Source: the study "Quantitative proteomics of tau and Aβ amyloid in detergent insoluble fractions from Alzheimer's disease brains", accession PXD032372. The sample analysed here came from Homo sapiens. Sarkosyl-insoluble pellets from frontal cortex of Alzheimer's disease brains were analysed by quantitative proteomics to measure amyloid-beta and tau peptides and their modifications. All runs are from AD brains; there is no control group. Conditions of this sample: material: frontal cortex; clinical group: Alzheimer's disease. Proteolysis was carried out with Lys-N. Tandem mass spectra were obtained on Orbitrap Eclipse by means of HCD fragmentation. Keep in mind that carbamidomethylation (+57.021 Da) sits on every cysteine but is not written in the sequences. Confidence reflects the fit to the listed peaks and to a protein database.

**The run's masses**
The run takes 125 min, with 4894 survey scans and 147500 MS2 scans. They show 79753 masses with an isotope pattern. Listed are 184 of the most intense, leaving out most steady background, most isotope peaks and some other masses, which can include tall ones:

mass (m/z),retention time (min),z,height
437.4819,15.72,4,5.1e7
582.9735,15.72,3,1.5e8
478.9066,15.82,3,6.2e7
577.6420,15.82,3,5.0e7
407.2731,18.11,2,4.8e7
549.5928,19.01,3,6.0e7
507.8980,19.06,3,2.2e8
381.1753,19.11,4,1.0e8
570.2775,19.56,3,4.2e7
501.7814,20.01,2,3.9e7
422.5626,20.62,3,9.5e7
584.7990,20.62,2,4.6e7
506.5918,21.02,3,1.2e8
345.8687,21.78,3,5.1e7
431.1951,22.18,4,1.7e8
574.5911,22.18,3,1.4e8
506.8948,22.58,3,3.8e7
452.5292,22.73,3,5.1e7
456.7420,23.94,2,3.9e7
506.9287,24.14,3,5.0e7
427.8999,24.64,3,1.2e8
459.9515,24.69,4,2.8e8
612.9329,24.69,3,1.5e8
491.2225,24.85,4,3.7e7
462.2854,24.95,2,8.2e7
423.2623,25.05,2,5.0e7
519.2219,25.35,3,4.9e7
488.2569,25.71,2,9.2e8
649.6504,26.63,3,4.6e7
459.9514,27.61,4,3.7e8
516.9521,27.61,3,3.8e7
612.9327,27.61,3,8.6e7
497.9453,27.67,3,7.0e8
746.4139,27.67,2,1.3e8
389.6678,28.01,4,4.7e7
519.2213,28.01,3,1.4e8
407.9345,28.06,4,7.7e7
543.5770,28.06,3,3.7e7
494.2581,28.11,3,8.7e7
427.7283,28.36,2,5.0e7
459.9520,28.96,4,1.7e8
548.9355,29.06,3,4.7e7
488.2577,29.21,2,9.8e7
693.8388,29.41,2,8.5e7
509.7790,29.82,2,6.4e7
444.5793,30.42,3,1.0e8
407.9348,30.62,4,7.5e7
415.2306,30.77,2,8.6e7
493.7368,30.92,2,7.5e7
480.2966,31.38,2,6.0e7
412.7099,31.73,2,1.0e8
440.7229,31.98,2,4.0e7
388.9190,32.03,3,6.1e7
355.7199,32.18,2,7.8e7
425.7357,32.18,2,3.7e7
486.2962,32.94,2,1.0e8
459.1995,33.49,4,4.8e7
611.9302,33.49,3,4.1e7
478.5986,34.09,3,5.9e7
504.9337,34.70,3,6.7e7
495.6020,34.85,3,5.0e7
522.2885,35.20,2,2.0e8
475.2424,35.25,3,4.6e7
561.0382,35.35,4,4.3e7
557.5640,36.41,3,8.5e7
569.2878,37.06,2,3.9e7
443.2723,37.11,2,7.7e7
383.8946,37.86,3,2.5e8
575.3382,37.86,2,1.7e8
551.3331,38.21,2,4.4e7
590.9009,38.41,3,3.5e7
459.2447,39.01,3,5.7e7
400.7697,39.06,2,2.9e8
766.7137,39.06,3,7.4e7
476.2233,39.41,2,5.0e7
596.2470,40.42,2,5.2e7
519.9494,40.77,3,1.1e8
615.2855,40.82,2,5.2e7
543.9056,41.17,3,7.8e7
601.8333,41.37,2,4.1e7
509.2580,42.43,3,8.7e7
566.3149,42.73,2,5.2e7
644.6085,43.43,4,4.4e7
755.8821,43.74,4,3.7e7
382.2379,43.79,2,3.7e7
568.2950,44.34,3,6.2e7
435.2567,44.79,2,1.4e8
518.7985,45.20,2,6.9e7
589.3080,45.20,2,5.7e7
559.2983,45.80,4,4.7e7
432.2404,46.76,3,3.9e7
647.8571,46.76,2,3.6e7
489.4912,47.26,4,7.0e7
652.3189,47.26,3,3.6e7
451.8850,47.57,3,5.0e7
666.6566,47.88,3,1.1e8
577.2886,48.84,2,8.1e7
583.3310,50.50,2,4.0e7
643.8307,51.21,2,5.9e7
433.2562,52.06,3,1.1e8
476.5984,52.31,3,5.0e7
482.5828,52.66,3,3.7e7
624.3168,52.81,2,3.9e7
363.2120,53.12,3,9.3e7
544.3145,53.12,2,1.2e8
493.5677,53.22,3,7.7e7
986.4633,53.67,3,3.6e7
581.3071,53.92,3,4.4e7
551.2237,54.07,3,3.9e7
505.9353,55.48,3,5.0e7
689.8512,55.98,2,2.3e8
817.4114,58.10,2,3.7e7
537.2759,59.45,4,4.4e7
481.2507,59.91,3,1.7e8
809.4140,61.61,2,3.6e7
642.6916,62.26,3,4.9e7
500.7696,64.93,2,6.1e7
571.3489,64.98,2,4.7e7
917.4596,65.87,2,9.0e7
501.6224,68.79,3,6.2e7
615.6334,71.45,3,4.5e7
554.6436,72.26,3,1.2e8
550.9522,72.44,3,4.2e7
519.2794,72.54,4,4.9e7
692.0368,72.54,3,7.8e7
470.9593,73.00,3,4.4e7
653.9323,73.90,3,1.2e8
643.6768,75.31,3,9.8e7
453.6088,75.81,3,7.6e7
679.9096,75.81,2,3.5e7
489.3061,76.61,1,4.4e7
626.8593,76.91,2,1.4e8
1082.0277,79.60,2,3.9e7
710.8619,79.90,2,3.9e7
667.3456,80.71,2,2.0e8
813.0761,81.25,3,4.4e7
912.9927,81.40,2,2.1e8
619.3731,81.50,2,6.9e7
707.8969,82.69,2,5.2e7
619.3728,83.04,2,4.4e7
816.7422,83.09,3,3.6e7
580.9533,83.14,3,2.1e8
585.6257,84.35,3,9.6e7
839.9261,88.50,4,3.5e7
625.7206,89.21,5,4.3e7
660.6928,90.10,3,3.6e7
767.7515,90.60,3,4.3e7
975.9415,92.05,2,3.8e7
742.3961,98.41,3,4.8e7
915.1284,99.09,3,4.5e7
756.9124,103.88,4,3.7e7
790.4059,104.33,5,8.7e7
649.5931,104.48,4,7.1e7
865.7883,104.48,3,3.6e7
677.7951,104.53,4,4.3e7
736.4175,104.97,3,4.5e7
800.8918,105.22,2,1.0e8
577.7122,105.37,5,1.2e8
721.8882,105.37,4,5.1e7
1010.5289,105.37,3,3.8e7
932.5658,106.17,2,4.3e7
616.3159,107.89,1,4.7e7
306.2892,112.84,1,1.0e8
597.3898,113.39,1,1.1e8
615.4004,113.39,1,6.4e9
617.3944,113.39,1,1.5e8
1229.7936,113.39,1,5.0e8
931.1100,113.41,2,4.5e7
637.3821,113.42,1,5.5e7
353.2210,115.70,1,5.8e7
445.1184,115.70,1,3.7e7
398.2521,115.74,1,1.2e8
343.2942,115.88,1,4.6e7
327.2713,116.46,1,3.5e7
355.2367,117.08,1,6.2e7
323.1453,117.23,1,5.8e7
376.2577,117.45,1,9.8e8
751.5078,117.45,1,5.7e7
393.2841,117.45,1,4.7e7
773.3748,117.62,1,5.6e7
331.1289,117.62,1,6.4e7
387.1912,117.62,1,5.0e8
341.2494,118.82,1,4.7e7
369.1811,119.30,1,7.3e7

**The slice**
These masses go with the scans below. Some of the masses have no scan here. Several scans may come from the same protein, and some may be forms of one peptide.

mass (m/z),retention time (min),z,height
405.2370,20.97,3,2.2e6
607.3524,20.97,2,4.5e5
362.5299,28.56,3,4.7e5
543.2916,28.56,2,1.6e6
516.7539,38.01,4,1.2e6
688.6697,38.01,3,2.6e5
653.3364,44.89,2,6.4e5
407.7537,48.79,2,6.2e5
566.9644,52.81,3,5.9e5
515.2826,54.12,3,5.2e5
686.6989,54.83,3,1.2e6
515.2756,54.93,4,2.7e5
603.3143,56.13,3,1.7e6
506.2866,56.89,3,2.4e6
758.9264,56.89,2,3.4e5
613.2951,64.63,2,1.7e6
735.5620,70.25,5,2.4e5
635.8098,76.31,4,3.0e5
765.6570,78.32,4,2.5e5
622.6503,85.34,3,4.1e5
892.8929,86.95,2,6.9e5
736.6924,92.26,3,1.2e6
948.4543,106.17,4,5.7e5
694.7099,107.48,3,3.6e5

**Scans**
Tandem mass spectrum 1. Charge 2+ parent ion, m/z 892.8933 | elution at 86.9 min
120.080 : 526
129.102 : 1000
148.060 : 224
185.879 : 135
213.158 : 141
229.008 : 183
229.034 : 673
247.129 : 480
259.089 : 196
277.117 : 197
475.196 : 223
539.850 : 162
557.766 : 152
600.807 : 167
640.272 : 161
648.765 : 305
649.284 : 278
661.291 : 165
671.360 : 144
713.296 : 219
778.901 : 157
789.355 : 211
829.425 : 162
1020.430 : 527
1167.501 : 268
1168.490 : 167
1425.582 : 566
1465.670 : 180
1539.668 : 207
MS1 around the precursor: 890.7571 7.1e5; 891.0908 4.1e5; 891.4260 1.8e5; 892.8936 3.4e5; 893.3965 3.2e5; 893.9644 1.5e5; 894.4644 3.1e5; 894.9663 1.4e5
Fragment ions: immonium F at 120.080, y1 at 148.060, internal LV at 213.158, y2 at 247.129, internal FE at 277.117, b8++ at 475.196, b11++ at 648.765, b6 at 661.291, b12++ at 713.296, b7 at 789.355, b9 at 1020.430, b10 at 1167.501, b12 at 1425.582
Proposed peptide: KTCDGVQCAFEELVE
Assignment confidence: 99%

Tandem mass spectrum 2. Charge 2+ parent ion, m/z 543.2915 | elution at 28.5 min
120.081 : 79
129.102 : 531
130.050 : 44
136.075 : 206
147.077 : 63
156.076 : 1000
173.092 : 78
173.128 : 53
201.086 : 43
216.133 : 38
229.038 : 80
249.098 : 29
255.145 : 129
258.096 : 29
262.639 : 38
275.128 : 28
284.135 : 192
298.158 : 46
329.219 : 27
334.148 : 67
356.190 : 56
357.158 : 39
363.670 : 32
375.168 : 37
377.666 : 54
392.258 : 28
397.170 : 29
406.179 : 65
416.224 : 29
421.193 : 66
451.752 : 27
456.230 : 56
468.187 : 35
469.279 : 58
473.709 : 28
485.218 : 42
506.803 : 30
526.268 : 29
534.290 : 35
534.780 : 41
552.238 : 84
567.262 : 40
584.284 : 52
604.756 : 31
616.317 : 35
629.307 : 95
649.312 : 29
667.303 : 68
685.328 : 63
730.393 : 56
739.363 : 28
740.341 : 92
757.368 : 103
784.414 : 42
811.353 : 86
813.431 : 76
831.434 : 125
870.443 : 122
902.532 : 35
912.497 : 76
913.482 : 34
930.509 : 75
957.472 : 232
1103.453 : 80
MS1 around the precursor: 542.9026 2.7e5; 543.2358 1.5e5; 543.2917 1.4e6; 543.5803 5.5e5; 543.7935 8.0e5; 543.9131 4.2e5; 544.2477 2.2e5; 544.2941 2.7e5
Fragment ions: y1 at 156.076, b2 at 216.133, y2 at 255.145, b3 at 329.219, y3 at 356.190, internal CLT-H2O at 357.158, internal CLT at 375.168, b7++ at 416.224, y4 at 469.279, precursor-H2O++ at 534.290, precursor-NH3++ at 534.780, y5 at 629.307, b6 at 730.393, y6-H2O at 739.363, y6-NH3 at 740.341, y6 at 757.368, b7-H2O at 813.431, b7 at 831.434, y7 at 870.443, b8-H2O at 912.497, b8-NH3 at 913.482, b8 at 930.509, y8 at 957.472
Proposed peptide: KSIQCLTVH
Assignment confidence: 99%

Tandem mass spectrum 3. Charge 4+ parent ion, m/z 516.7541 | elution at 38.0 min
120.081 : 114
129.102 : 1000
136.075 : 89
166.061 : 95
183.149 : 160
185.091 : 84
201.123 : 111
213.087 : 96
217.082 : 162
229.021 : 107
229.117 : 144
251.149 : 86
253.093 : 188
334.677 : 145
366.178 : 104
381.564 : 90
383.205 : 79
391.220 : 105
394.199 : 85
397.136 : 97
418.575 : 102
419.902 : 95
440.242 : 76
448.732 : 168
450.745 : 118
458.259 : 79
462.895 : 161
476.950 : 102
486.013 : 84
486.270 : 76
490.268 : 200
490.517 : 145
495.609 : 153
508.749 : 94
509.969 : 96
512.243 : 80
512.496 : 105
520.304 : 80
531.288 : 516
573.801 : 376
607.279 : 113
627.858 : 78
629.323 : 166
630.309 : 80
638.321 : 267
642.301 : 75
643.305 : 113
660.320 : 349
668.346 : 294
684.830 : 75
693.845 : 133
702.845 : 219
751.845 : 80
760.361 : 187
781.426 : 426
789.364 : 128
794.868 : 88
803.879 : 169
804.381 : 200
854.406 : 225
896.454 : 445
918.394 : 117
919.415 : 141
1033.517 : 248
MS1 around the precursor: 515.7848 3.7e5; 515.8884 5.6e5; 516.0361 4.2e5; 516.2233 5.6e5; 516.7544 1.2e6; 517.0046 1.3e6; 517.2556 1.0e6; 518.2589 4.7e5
Fragment ions: y2-H2O at 229.117, internal IH at 251.149, internal HD at 253.093, y5++ at 334.677, internal IHD at 366.178, y6++ at 391.220, b4-H2O at 440.242, y7++ at 448.732, b4 at 458.259, y8-NH3++ at 508.749, precursor-H2O++++ at 512.243, precursor-NH3++++ at 512.496, y4 at 531.288, y9++ at 573.801, y10-H2O++ at 629.323, y10++ at 638.321, b11++ at 642.301, b6-NH3 at 643.305, b6 at 660.320, y5 at 668.346, y11-H2O++ at 693.845, y11++ at 702.845, y12-NH3++ at 751.845, y12++ at 760.361, y6 at 781.426, b7 at 789.364, y13-H2O++ at 794.868, y13++ at 803.879, y13++ M+1 at 804.381, y14++ at 854.406, y7 at 896.454, b8 at 918.394, y8 at 1033.517
Proposed peptide: KVETSDEEIHDLHQRID
Assignment confidence: 99%

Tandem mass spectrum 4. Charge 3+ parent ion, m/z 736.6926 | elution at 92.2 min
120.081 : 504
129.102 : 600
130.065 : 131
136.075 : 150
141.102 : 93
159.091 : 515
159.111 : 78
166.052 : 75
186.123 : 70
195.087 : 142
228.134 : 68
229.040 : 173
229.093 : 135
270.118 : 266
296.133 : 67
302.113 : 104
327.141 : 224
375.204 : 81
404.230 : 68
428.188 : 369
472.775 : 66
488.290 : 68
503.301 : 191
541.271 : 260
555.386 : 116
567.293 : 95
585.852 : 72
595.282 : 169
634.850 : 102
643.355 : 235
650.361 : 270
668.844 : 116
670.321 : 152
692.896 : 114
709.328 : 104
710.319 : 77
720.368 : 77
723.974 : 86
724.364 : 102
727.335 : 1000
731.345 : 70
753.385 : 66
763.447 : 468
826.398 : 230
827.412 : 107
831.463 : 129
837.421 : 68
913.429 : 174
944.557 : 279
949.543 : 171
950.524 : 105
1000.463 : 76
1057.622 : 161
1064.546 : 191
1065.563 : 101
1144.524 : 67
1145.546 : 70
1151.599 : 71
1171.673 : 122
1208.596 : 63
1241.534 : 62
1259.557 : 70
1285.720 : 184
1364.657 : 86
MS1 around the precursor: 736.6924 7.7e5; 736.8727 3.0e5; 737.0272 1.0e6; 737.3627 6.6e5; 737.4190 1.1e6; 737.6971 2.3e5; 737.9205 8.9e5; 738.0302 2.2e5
Fragment ions: immonium F at 120.081, immonium W at 159.091, internal GH at 195.087, internal GAV at 228.134, y2 at 270.118, internal TGH at 296.133, internal WD at 302.113, y3 at 327.141, internal FGAV at 375.204, b4 at 404.230, y4 at 428.188, b5 at 503.301, y5 at 541.271, b10-H2O++ at 567.293, b6 at 650.361, y6 at 670.321, y7-H2O at 709.328, y7-NH3 at 710.319, y7 at 727.335, b7 at 763.447, y8 at 826.398, y9 at 913.429, b8 at 949.543, y10 at 1000.463, b9 at 1064.546, y12 at 1144.524, b10 at 1151.599, b11 at 1208.596, y13-H2O at 1241.534, y13 at 1259.557, b13-H2O at 1364.657
Proposed peptide: KFGAVFLWDSGSSVGEITGHN
Assignment confidence: 99%
Probable second peptide in the scan: KTVLIM[Oxidation]ELINNVA (2+), giving b5 at 555.386, b7 at 831.463, b10 at 1171.673, b11 at 1285.720

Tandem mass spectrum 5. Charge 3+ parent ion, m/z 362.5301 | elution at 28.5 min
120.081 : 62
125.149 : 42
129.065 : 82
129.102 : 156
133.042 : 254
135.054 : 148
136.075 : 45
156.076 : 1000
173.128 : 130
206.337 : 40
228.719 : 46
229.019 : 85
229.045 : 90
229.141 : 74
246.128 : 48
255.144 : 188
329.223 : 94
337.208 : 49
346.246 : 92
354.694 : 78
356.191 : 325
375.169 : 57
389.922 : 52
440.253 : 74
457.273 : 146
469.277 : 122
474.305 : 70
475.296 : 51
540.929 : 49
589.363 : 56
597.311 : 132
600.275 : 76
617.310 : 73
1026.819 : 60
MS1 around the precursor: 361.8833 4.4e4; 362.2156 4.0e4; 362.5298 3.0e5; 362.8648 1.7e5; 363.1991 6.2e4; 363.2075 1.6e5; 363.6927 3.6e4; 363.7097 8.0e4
Same neutral mass as scan 2, in a different charge state and at about the same time. The peaks in common include scan 2's b3, y1, y2, y3 and y4.
Fragment ions: immonium C(cam) at 133.042, y1 at 156.076, b4++ at 229.141, y2 at 255.144, b3 at 329.223, y3 at 356.191, internal CLT at 375.169, b4-NH3 at 440.253, b4 at 457.273, y4 at 469.277, b5-NH3 at 600.275, b5 at 617.310
Proposed peptide: KSIQCLTVH
Assignment confidence: 99%

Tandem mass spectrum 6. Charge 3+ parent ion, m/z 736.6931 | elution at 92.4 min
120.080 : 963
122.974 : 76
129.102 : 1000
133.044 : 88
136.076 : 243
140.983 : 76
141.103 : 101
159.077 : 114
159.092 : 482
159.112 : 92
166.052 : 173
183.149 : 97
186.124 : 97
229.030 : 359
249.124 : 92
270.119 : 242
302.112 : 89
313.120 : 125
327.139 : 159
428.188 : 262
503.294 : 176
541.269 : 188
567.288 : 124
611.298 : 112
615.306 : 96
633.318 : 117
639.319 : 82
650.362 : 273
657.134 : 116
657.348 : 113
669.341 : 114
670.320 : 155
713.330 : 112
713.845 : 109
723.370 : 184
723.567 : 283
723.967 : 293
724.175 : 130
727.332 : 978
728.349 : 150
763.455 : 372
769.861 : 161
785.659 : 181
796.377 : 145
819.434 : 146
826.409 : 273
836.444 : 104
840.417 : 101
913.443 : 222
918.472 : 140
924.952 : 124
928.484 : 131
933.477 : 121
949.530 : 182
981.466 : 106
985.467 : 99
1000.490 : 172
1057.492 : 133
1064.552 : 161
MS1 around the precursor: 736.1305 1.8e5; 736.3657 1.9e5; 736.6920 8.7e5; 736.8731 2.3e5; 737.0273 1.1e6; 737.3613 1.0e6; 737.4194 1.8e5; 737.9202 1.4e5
Same precursor as scan 4 and at about the same time. Shared peaks include scan 4's y2, y3, y4, y5, y6, y7, y8 and y9.
Fragment ions: immonium F at 120.080, internal TG at 159.077, immonium W at 159.092, y2 at 270.119, internal WD at 302.112, y3 at 327.139, y4 at 428.188, b5 at 503.294, y5 at 541.269, b10-H2O++ at 567.288, b12-H2O++ at 639.319, b6 at 650.362, y6 at 670.320, y7 at 727.332, b7 at 763.455, y8 at 826.409, y9 at 913.443, b8 at 949.530, y11 at 1057.492, b9 at 1064.552
Proposed peptide: KFGAVFLWDSGSSVGEITGHN
Assignment confidence: 99%

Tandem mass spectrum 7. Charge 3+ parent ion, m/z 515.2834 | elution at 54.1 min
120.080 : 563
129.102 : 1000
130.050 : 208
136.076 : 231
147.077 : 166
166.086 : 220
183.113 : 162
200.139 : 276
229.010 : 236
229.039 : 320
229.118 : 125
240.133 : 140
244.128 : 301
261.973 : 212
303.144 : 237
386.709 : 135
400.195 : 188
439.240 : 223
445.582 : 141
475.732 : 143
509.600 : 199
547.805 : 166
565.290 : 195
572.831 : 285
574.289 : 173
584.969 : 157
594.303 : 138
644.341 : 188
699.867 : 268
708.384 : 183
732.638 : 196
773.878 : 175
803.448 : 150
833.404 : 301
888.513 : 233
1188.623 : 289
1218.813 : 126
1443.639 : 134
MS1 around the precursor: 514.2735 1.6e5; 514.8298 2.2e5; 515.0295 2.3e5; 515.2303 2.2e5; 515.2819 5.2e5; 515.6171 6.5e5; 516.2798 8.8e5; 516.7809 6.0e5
Fragment ions: b2-H2O++ at 120.080, immonium Y at 136.076, y1 at 166.086, b2-NH3 at 240.133, y2 at 303.144, y3 at 400.195, precursor-NH3+++ at 509.600, b9++ at 572.831, y10++ at 644.341, y11-NH3++ at 699.867, y11++ at 708.384, y6 at 833.404, y9 at 1188.623
Proposed peptide: KQVEILNRYPHF
Assignment confidence: 99%

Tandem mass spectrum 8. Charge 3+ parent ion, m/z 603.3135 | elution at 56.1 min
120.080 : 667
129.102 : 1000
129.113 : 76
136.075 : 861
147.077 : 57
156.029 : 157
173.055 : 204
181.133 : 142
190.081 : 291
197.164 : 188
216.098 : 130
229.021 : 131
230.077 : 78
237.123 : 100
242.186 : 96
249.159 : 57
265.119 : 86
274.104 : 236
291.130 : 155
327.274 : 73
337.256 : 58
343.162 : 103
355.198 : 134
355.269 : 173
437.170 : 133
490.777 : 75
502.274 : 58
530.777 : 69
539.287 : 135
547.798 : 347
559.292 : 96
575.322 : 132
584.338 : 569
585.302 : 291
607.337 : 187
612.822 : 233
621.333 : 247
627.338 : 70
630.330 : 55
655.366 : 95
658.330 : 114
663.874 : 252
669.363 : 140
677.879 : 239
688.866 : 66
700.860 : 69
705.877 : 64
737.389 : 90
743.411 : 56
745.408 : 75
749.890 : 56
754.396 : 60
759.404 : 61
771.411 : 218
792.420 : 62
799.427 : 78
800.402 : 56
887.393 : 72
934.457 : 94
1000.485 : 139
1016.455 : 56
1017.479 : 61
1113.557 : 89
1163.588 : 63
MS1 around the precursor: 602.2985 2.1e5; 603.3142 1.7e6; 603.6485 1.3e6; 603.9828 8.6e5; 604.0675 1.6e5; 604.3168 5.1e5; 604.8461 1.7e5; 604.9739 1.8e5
Fragment ions: immonium F at 120.080, immonium Y at 136.075, y2-NH3 at 173.055, y2 at 190.081, internal TN at 216.098, internal GGD at 230.077, internal YT-CO at 237.123, b2 at 242.186, internal YT at 265.119, y3-NH3 at 274.104, y3 at 291.130, a3 at 327.274, b3-H2O at 337.256, internal IGGD at 343.162, b3 at 355.269, y4-NH3 at 437.170, b10++ at 490.777, b11-NH3++ at 539.287, b11++ at 547.798, b6 at 584.338, b12-NH3++ at 612.822, b12++ at 621.333, internal PKGNNF at 658.330, b13-NH3++ at 669.363, b13++ at 677.879, b14++ at 759.404
Proposed peptide: KIIGGDPKGNNFLYTNG
Assignment confidence: 99%

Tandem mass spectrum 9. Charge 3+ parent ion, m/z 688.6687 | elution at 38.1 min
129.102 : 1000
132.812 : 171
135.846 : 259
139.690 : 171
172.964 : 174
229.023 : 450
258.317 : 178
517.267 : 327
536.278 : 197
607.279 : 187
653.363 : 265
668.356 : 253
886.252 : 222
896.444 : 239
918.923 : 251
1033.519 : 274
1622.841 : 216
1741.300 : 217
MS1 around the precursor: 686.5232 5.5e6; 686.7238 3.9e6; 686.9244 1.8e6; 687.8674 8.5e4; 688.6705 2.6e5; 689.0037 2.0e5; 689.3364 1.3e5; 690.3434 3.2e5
Same neutral mass as scan 3, in a different charge state and at about the same time. The peaks in common include that scan's y5, y7 and y8.
Fragment ions: y8++ at 517.267, y5 at 668.356, y7 at 896.444, y15++ at 918.923, y8 at 1033.519
Proposed peptide: KVETSDEEIHDLHQRID
Assignment confidence: 90%

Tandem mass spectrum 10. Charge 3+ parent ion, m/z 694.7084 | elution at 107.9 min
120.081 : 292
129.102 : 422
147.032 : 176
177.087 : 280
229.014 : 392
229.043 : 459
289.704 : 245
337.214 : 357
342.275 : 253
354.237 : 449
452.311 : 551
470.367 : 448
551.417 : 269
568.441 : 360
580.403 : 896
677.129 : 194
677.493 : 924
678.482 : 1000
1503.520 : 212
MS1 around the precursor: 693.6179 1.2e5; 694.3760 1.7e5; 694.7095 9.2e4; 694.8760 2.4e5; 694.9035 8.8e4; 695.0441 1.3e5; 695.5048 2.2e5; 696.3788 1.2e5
Fragment ions: no ion series assigned
Proposed peptide: unassigned

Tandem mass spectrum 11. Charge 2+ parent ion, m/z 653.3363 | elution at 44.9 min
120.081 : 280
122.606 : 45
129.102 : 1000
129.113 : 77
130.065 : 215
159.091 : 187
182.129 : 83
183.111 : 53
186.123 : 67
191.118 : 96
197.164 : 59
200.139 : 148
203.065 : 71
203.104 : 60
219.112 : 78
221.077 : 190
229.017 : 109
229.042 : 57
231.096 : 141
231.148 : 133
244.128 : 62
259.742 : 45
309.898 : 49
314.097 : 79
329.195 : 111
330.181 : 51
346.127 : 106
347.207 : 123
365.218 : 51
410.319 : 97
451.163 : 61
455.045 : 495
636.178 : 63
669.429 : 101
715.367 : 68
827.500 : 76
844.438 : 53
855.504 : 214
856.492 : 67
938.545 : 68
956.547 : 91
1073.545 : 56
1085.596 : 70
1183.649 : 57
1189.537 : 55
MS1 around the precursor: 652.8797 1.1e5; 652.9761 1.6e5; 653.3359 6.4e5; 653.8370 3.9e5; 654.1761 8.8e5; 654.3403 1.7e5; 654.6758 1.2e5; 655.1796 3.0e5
Fragment ions: immonium W at 159.091, y2-H2O at 203.065, y2 at 221.077, y4 at 451.163, b6 at 669.429, b7 at 855.504, b8-H2O at 938.545, b8 at 956.547, b9 at 1085.596
Proposed peptide: KIKDIAWTEDS
Assignment confidence: 90%

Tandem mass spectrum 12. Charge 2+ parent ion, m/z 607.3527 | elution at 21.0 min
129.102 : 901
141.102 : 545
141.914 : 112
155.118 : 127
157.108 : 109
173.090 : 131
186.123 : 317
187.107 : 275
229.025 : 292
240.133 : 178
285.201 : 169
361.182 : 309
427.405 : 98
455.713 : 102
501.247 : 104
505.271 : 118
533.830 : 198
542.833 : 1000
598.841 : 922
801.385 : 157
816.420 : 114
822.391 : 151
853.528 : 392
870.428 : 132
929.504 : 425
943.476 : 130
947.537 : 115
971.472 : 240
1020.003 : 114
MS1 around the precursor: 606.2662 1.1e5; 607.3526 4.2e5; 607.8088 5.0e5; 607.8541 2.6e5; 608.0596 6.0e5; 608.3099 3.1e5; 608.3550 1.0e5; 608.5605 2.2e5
Fragment ions: b2 at 285.201, y3 at 361.182, b10++ at 533.830, precursor-NH3++ at 598.841, y8 at 816.420, b8 at 853.528, y9 at 929.504
Proposed peptide: KRIAVVGEGRE
Assignment confidence: 90%

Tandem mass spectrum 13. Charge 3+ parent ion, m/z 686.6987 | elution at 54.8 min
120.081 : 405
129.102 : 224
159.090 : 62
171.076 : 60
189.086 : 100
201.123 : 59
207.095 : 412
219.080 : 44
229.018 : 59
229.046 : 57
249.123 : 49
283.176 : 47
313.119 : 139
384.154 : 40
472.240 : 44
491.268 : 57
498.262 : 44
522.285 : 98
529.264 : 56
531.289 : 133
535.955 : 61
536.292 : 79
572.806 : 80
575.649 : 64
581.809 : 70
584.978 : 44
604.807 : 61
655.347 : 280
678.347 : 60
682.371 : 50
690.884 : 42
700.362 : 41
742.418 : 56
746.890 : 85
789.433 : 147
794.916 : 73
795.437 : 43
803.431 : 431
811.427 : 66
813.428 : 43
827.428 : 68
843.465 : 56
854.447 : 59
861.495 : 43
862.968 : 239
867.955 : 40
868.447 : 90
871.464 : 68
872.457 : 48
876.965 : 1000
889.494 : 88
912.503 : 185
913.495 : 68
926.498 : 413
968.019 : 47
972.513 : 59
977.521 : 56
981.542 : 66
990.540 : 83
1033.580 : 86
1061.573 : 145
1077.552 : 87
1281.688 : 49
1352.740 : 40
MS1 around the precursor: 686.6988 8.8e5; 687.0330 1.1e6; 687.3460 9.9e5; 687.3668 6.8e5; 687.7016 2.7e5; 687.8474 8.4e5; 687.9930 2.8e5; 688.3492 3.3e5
Fragment ions: immonium F at 120.081, y2-H2O at 189.086, internal VT at 201.123, y2 at 207.095, internal PGK at 283.176, b4 at 472.240, b10++ at 491.268, b5 at 529.264, b11-NH3++ at 531.289, b13++ at 682.371, b14++ at 746.890, b15-NH3++ at 794.916, b15++ at 803.431, b8 at 811.427, y16++ at 843.465, b16-H2O++ at 867.955, b16-NH3++ at 868.447, b16++ at 876.965, b17++ at 926.498, b18-H2O++ at 968.019, b10 at 981.542, b11-NH3 at 1061.573, y9 at 1077.552
Proposed peptide: KEDVGPGKAVPREELFVTS
Assignment confidence: 99%

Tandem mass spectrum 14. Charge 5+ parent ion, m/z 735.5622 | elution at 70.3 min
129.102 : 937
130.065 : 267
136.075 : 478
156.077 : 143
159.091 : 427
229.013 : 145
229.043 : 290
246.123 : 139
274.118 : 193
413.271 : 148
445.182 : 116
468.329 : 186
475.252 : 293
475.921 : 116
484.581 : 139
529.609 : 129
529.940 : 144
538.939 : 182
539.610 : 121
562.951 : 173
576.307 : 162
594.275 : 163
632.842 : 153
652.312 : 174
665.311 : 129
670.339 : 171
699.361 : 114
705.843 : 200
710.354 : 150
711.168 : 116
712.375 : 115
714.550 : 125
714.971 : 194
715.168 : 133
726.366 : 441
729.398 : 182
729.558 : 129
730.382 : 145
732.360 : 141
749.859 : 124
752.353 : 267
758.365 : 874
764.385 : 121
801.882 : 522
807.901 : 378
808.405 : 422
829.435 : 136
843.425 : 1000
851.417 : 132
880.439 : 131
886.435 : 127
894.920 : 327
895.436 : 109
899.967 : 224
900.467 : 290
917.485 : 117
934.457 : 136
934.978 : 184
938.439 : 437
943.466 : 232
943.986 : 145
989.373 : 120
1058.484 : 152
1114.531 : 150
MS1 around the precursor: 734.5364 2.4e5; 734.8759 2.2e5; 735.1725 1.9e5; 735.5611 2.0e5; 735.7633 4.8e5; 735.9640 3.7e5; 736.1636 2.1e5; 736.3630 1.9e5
Fragment ions: immonium Y at 136.075, immonium W at 159.091, internal SW-CO at 246.123, internal SW at 274.118, b15+++ at 484.581, b16+++ at 538.939, y6 at 594.275, y7 at 665.311, b15++ at 726.366, y15-NH3++ at 749.859, y8 at 752.353, y15++ at 758.365, y16++ at 801.882, b16++ at 807.901, b16++ M+1 at 808.405, b17++ at 843.425, y17++ at 894.920, b18++ at 899.967, b18++ M+1 at 900.467, b19-NH3++ at 934.978, y18++ at 938.439, b19++ at 943.466
Proposed peptide: KVCALGGSKAHDGGIYAISWSPDSTHLLSASGDKTS
Assignment confidence: 90%

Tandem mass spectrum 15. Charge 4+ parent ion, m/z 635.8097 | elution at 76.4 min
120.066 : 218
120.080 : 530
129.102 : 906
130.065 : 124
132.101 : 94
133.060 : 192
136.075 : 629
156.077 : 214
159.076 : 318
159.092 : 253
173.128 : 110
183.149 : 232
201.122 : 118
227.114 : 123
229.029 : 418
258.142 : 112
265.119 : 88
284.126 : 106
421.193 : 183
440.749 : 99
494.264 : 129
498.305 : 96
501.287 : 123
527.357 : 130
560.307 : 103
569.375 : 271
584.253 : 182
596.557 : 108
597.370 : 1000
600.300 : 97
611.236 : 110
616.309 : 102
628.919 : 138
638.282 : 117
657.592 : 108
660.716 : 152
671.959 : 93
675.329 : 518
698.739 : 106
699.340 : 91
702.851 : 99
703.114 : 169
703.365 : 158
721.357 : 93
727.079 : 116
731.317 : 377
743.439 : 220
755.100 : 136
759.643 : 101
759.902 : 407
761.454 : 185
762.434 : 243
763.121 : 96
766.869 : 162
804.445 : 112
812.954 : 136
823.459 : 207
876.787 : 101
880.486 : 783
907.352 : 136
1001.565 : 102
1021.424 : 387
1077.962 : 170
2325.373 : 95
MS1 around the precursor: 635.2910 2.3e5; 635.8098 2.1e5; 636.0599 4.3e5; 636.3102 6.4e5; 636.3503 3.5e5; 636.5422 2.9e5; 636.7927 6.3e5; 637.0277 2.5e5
Fragment ions: immonium F at 120.080, immonium Y at 136.075, y2 at 227.114, y4 at 421.193, b5 at 527.357, y5 at 584.253, y18+++ at 671.959, y6 at 731.317, b7-H2O at 743.439, b7 at 761.454
Proposed peptide: KVVTVFSVADGYSENNVFYGHHA
Assignment confidence: 90%

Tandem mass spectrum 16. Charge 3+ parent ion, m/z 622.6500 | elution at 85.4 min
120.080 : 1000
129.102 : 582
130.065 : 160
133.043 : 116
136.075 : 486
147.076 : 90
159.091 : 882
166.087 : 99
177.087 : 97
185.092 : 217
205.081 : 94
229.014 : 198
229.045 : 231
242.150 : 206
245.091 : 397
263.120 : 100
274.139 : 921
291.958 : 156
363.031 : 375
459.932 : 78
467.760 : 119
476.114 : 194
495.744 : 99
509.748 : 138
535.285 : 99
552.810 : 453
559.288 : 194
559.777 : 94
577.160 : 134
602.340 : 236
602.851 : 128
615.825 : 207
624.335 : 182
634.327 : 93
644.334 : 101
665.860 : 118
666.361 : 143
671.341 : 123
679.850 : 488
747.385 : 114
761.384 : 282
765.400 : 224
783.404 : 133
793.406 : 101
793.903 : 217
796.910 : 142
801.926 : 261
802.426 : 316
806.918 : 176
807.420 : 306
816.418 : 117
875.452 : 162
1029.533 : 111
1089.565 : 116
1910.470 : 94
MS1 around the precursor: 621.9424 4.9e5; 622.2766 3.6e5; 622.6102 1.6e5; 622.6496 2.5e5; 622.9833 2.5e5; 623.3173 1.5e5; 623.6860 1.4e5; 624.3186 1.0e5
Fragment ions: immonium F at 120.080, immonium Y at 136.075, y2 at 177.087, y3 at 274.139, b8++ at 509.748, b9++ at 559.288, b10++ at 615.825, b11-NH3++ at 671.341, b11++ at 679.850, b12++ at 761.384, b13++ at 796.910
Proposed peptide: KENDFDRLVLQYAPSA
Assignment confidence: 90%

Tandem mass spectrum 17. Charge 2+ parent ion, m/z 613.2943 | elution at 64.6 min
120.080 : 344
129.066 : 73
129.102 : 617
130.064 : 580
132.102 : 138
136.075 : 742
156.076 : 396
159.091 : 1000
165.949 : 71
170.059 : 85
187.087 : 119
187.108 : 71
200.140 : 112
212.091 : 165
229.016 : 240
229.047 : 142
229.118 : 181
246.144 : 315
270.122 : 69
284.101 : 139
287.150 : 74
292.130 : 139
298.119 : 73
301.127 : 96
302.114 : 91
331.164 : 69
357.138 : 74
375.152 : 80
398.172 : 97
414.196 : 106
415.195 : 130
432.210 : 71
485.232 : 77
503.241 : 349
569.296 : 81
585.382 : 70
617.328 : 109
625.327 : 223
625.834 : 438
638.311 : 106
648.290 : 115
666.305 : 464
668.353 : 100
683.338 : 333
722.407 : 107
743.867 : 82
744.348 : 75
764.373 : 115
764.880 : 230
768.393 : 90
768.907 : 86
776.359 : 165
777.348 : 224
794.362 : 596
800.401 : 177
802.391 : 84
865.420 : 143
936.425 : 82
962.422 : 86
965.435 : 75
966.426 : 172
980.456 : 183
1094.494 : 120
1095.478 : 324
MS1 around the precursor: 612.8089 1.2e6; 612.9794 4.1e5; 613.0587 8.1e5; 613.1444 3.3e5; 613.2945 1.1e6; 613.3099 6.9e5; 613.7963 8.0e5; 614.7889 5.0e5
Fragment ions: y1 at 132.102, immonium Y at 136.075, immonium W at 159.091, y2-NH3 at 229.118, y2 at 246.144, internal YQ at 292.130, internal WN at 301.127, b3 at 331.164, internal SDTA at 375.152, b4-H2O at 414.196, y3-NH3 at 415.195, b4 at 432.210, b5-H2O at 485.232, b5 at 503.241, a6 at 638.311, b6-H2O at 648.290, b6 at 666.305, b7-H2O at 776.359, b7-NH3 at 777.348, b7 at 794.362, b8-H2O at 962.422, b8 at 980.456, b9 at 1094.494
Proposed peptide: KSDTAYQWNL
Assignment confidence: 99%

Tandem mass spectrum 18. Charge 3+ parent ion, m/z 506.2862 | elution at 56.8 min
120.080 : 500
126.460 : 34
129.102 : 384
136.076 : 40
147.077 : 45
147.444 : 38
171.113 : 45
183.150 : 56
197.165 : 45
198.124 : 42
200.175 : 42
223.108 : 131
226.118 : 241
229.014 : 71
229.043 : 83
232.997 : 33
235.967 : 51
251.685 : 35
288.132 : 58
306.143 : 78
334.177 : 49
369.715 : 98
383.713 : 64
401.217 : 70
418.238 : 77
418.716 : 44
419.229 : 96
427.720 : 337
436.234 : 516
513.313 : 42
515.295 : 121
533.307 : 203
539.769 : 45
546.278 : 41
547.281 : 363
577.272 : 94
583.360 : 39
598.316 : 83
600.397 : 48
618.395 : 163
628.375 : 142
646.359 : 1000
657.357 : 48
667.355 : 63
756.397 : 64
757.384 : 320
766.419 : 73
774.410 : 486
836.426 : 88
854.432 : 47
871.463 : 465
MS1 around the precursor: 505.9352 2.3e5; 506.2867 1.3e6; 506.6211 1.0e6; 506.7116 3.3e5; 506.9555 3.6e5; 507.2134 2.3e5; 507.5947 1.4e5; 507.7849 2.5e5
Fragment ions: immonium F at 120.080, internal PQ-CO at 198.124, a2 at 200.175, internal PQ at 226.118, internal FAS-H2O at 288.132, internal FAS at 306.143, y4-NH3 at 401.217, y4 at 418.238, internal FASL at 419.229, y8-NH3++ at 427.720, y8++ at 436.234, b5-H2O at 515.295, b5 at 533.307, y5 at 547.281, b6-H2O at 628.375, internal PQVERG at 667.355, y7-H2O at 756.397, y7-NH3 at 757.384, y7 at 774.410, y8-NH3 at 854.432, y8 at 871.463
Proposed peptide: KVFASLPQVERGVS
Assignment confidence: 90%

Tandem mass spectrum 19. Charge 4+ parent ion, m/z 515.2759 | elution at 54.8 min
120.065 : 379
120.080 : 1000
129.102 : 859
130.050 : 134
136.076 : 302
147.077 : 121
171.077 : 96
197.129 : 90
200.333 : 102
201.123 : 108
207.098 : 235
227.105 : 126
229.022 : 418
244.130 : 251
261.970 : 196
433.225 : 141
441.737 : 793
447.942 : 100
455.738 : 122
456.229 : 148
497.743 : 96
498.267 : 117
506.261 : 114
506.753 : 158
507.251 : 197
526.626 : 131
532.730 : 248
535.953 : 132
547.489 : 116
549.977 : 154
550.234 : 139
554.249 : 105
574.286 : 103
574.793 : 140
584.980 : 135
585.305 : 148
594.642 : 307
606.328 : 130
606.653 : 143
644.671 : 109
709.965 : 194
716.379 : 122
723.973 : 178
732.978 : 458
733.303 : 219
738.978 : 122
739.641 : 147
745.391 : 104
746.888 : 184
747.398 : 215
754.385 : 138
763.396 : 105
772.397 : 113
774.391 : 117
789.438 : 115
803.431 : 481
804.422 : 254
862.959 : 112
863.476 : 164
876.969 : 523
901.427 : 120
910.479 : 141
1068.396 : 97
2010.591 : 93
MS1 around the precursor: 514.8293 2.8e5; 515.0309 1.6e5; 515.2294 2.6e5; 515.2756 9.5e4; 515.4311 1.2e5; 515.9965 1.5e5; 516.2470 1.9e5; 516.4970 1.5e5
Same neutral mass as scan 13, at another charge and at about the same time. Recurring here: scan 13's b14++, b15++, b16++ and y2.
Fragment ions: immonium F at 120.080, y2 at 207.098, b9-NH3++ at 433.225, b9++ at 441.737, b14+++ at 498.267, b15+++ at 535.953, b16+++ at 584.980, b14++ at 746.888, internal PREELF at 772.397, b15++ at 803.431, b16++ at 876.969
Proposed peptide: KEDVGPGKAVPREELFVTS
Assignment confidence: 90%

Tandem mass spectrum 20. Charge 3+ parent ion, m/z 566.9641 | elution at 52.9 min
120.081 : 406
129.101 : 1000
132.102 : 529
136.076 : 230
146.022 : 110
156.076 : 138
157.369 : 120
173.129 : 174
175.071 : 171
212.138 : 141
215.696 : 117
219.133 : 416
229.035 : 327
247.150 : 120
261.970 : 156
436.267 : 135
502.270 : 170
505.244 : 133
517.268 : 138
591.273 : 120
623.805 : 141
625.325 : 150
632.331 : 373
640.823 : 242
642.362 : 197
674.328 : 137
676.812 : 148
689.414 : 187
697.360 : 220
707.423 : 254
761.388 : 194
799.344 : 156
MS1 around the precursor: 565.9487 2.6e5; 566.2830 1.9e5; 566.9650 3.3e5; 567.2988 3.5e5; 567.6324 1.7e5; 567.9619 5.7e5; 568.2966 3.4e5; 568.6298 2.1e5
Fragment ions: y1 at 132.102, y2 at 219.133, b4 at 436.267, b10-H2O++ at 517.268, b12++ at 640.823, b7-H2O at 689.414, b13++ at 697.360, b7 at 707.423
Proposed peptide: KAHVIGTPCSTQISSL
Assignment confidence: 90%

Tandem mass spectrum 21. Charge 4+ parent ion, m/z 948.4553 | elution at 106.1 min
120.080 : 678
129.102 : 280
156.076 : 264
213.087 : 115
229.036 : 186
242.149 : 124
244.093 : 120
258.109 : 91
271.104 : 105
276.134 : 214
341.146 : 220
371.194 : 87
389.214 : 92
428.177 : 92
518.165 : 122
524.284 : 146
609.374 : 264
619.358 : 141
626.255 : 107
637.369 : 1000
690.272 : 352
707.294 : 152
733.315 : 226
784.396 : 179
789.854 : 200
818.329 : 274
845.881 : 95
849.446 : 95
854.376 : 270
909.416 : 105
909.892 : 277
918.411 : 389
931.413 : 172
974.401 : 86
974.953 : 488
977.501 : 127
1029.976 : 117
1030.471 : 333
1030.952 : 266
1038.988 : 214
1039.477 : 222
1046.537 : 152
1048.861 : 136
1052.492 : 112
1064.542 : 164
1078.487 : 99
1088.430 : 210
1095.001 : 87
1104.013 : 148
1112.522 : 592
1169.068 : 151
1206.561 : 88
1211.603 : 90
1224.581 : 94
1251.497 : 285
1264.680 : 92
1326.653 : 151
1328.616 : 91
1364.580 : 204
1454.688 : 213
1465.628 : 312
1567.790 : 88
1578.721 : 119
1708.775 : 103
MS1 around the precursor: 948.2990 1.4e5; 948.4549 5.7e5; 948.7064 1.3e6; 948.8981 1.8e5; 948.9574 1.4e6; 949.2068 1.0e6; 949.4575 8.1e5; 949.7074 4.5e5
Fragment ions: immonium F at 120.080, y1 at 156.076, internal PD at 213.087, internal QL at 242.149, internal DQ at 244.093, internal QE at 258.109, y2 at 271.104, internal FQ at 276.134, internal PDQ at 341.146, internal LQE at 371.194, internal PDQS at 428.177, y4 at 518.165, b4 at 524.284, a5 at 609.374, b5-H2O at 619.358, y9++ at 626.255, b5 at 637.369, internal PDQSFD at 690.272, y11++ at 733.315, b13++ at 784.396, y12++ at 789.854, y13-NH3++ at 845.881, b7 at 849.446, y13++ at 854.376, y14-H2O++ at 909.416, y14-NH3++ at 909.892, y14++ at 918.411, y7 at 974.401, y15++ at 974.953, b8 at 977.501, y16-H2O++ at 1029.976, y16-NH3++ at 1030.471, y16++ at 1038.988, b9-H2O at 1046.537, b9 at 1064.542, y8 at 1088.430, y17-NH3++ at 1104.013, y17++ at 1112.522, y18++ at 1169.068, b10 at 1211.603, y19-NH3++ at 1224.581, y9 at 1251.497, b11 at 1326.653, y10 at 1364.580, b12 at 1454.688, y11 at 1465.628, b13 at 1567.790, y12 at 1578.721
Proposed peptide: KFTFIPDQSFDQLFQLQEITLYNNRWSCDH
Assignment confidence: 99%

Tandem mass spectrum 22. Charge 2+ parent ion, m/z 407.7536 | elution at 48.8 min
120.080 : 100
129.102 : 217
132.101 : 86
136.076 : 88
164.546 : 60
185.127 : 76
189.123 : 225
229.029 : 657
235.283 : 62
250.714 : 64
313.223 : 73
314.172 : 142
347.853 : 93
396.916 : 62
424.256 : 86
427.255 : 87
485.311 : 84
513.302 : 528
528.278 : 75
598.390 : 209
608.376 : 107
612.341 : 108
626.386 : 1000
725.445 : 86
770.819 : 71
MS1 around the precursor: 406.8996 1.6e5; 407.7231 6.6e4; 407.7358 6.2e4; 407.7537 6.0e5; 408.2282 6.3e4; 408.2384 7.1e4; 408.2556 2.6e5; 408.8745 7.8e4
Fragment ions: y1 at 132.101, b2 at 185.127, y2 at 189.123, b3 at 313.223, internal EAL at 314.172, b4-H2O at 424.256, b5 at 513.302, a6 at 598.390, b6-H2O at 608.376, b6 at 626.386
Proposed peptide: ALKEALGI
Assignment confidence: 70%
Also possible: KALEALVA, 20%

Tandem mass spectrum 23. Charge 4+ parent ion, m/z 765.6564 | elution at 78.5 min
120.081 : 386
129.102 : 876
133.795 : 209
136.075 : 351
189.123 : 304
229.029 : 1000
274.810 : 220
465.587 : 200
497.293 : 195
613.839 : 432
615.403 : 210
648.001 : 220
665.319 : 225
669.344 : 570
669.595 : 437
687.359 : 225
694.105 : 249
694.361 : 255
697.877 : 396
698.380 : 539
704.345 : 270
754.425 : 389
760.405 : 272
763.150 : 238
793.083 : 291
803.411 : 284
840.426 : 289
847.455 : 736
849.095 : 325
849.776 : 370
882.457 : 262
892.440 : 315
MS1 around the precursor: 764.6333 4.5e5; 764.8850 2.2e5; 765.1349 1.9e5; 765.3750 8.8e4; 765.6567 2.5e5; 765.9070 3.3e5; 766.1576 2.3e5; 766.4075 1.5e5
Fragment ions: immonium Y at 136.075, y2 at 189.123, b12+++ at 465.587, b10++ at 613.839, b12++ at 697.877, b12++ M+1 at 698.380, b13++ at 754.425, b21+++ at 803.411, b15++ at 847.455, b22+++ at 849.095
Proposed peptide: KCVILRNIDNPALADIYTEHAHQVVVA
Assignment confidence: 90%

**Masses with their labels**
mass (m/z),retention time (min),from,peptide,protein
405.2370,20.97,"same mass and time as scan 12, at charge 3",KRIAVVGEGRE,WDR1
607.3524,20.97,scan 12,KRIAVVGEGRE,WDR1
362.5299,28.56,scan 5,KSIQCLTVH,WDR1
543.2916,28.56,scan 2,KSIQCLTVH,WDR1
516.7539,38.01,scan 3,KVETSDEEIHDLHQRID,EPHX1
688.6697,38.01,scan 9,KVETSDEEIHDLHQRID,EPHX1
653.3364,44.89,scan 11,KIKDIAWTEDS,WDR1
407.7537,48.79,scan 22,ALKEALGI (uncertain),-
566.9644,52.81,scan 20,KAHVIGTPCSTQISSL,OMG
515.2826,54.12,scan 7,KQVEILNRYPHF,EPHX1
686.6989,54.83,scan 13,KEDVGPGKAVPREELFVTS,AKR1A1
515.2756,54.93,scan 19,KEDVGPGKAVPREELFVTS,AKR1A1
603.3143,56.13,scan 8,KIIGGDPKGNNFLYTNG,WDR1
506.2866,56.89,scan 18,KVFASLPQVERGVS,WDR1
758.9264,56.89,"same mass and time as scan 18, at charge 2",KVFASLPQVERGVS,WDR1
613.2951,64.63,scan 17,KSDTAYQWNL,OMG
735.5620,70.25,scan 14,KVCALGGSKAHDGGIYAISWSPDSTHLLSASGDKTS,WDR1
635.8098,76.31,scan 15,KVVTVFSVADGYSENNVFYGHHA,WDR1
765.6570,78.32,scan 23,KCVILRNIDNPALADIYTEHAHQVVVA,WDR1
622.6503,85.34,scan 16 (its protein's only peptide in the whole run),KENDFDRLVLQYAPSA,COPE (rests on one peptide)
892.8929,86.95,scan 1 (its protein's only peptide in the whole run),KTCDGVQCAFEELVE,RAB18 (rests on one peptide)
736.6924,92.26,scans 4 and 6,KFGAVFLWDSGSSVGEITGHN,WDR1
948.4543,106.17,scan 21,KFTFIPDQSFDQLFQLQEITLYNNRWSCDH,OMG
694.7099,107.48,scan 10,no label,-

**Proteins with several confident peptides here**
- Scans 2, 4, 5, 6, 8, 11, 12, 14, 15, 18 and 23: 9 peptides of WD repeat-containing protein 1 (WDR1, O75083). These scans cover residues 7-64, 104-146, 223-258, 321-329 and 511-533 of its 606 residues.
- Scans 3, 7 and 9: 2 peptides of Epoxide hydrolase 1 (EPHX1, P07099). These scans cover residues 52-68 and 105-116 of its 455 residues.
- Scans 17, 20 and 21: 3 peptides of Oligodendrocyte-myelin glycoprotein (OMG, P23515). These scans cover residues 116-125, 202-231 and 246-261 of its 440 residues.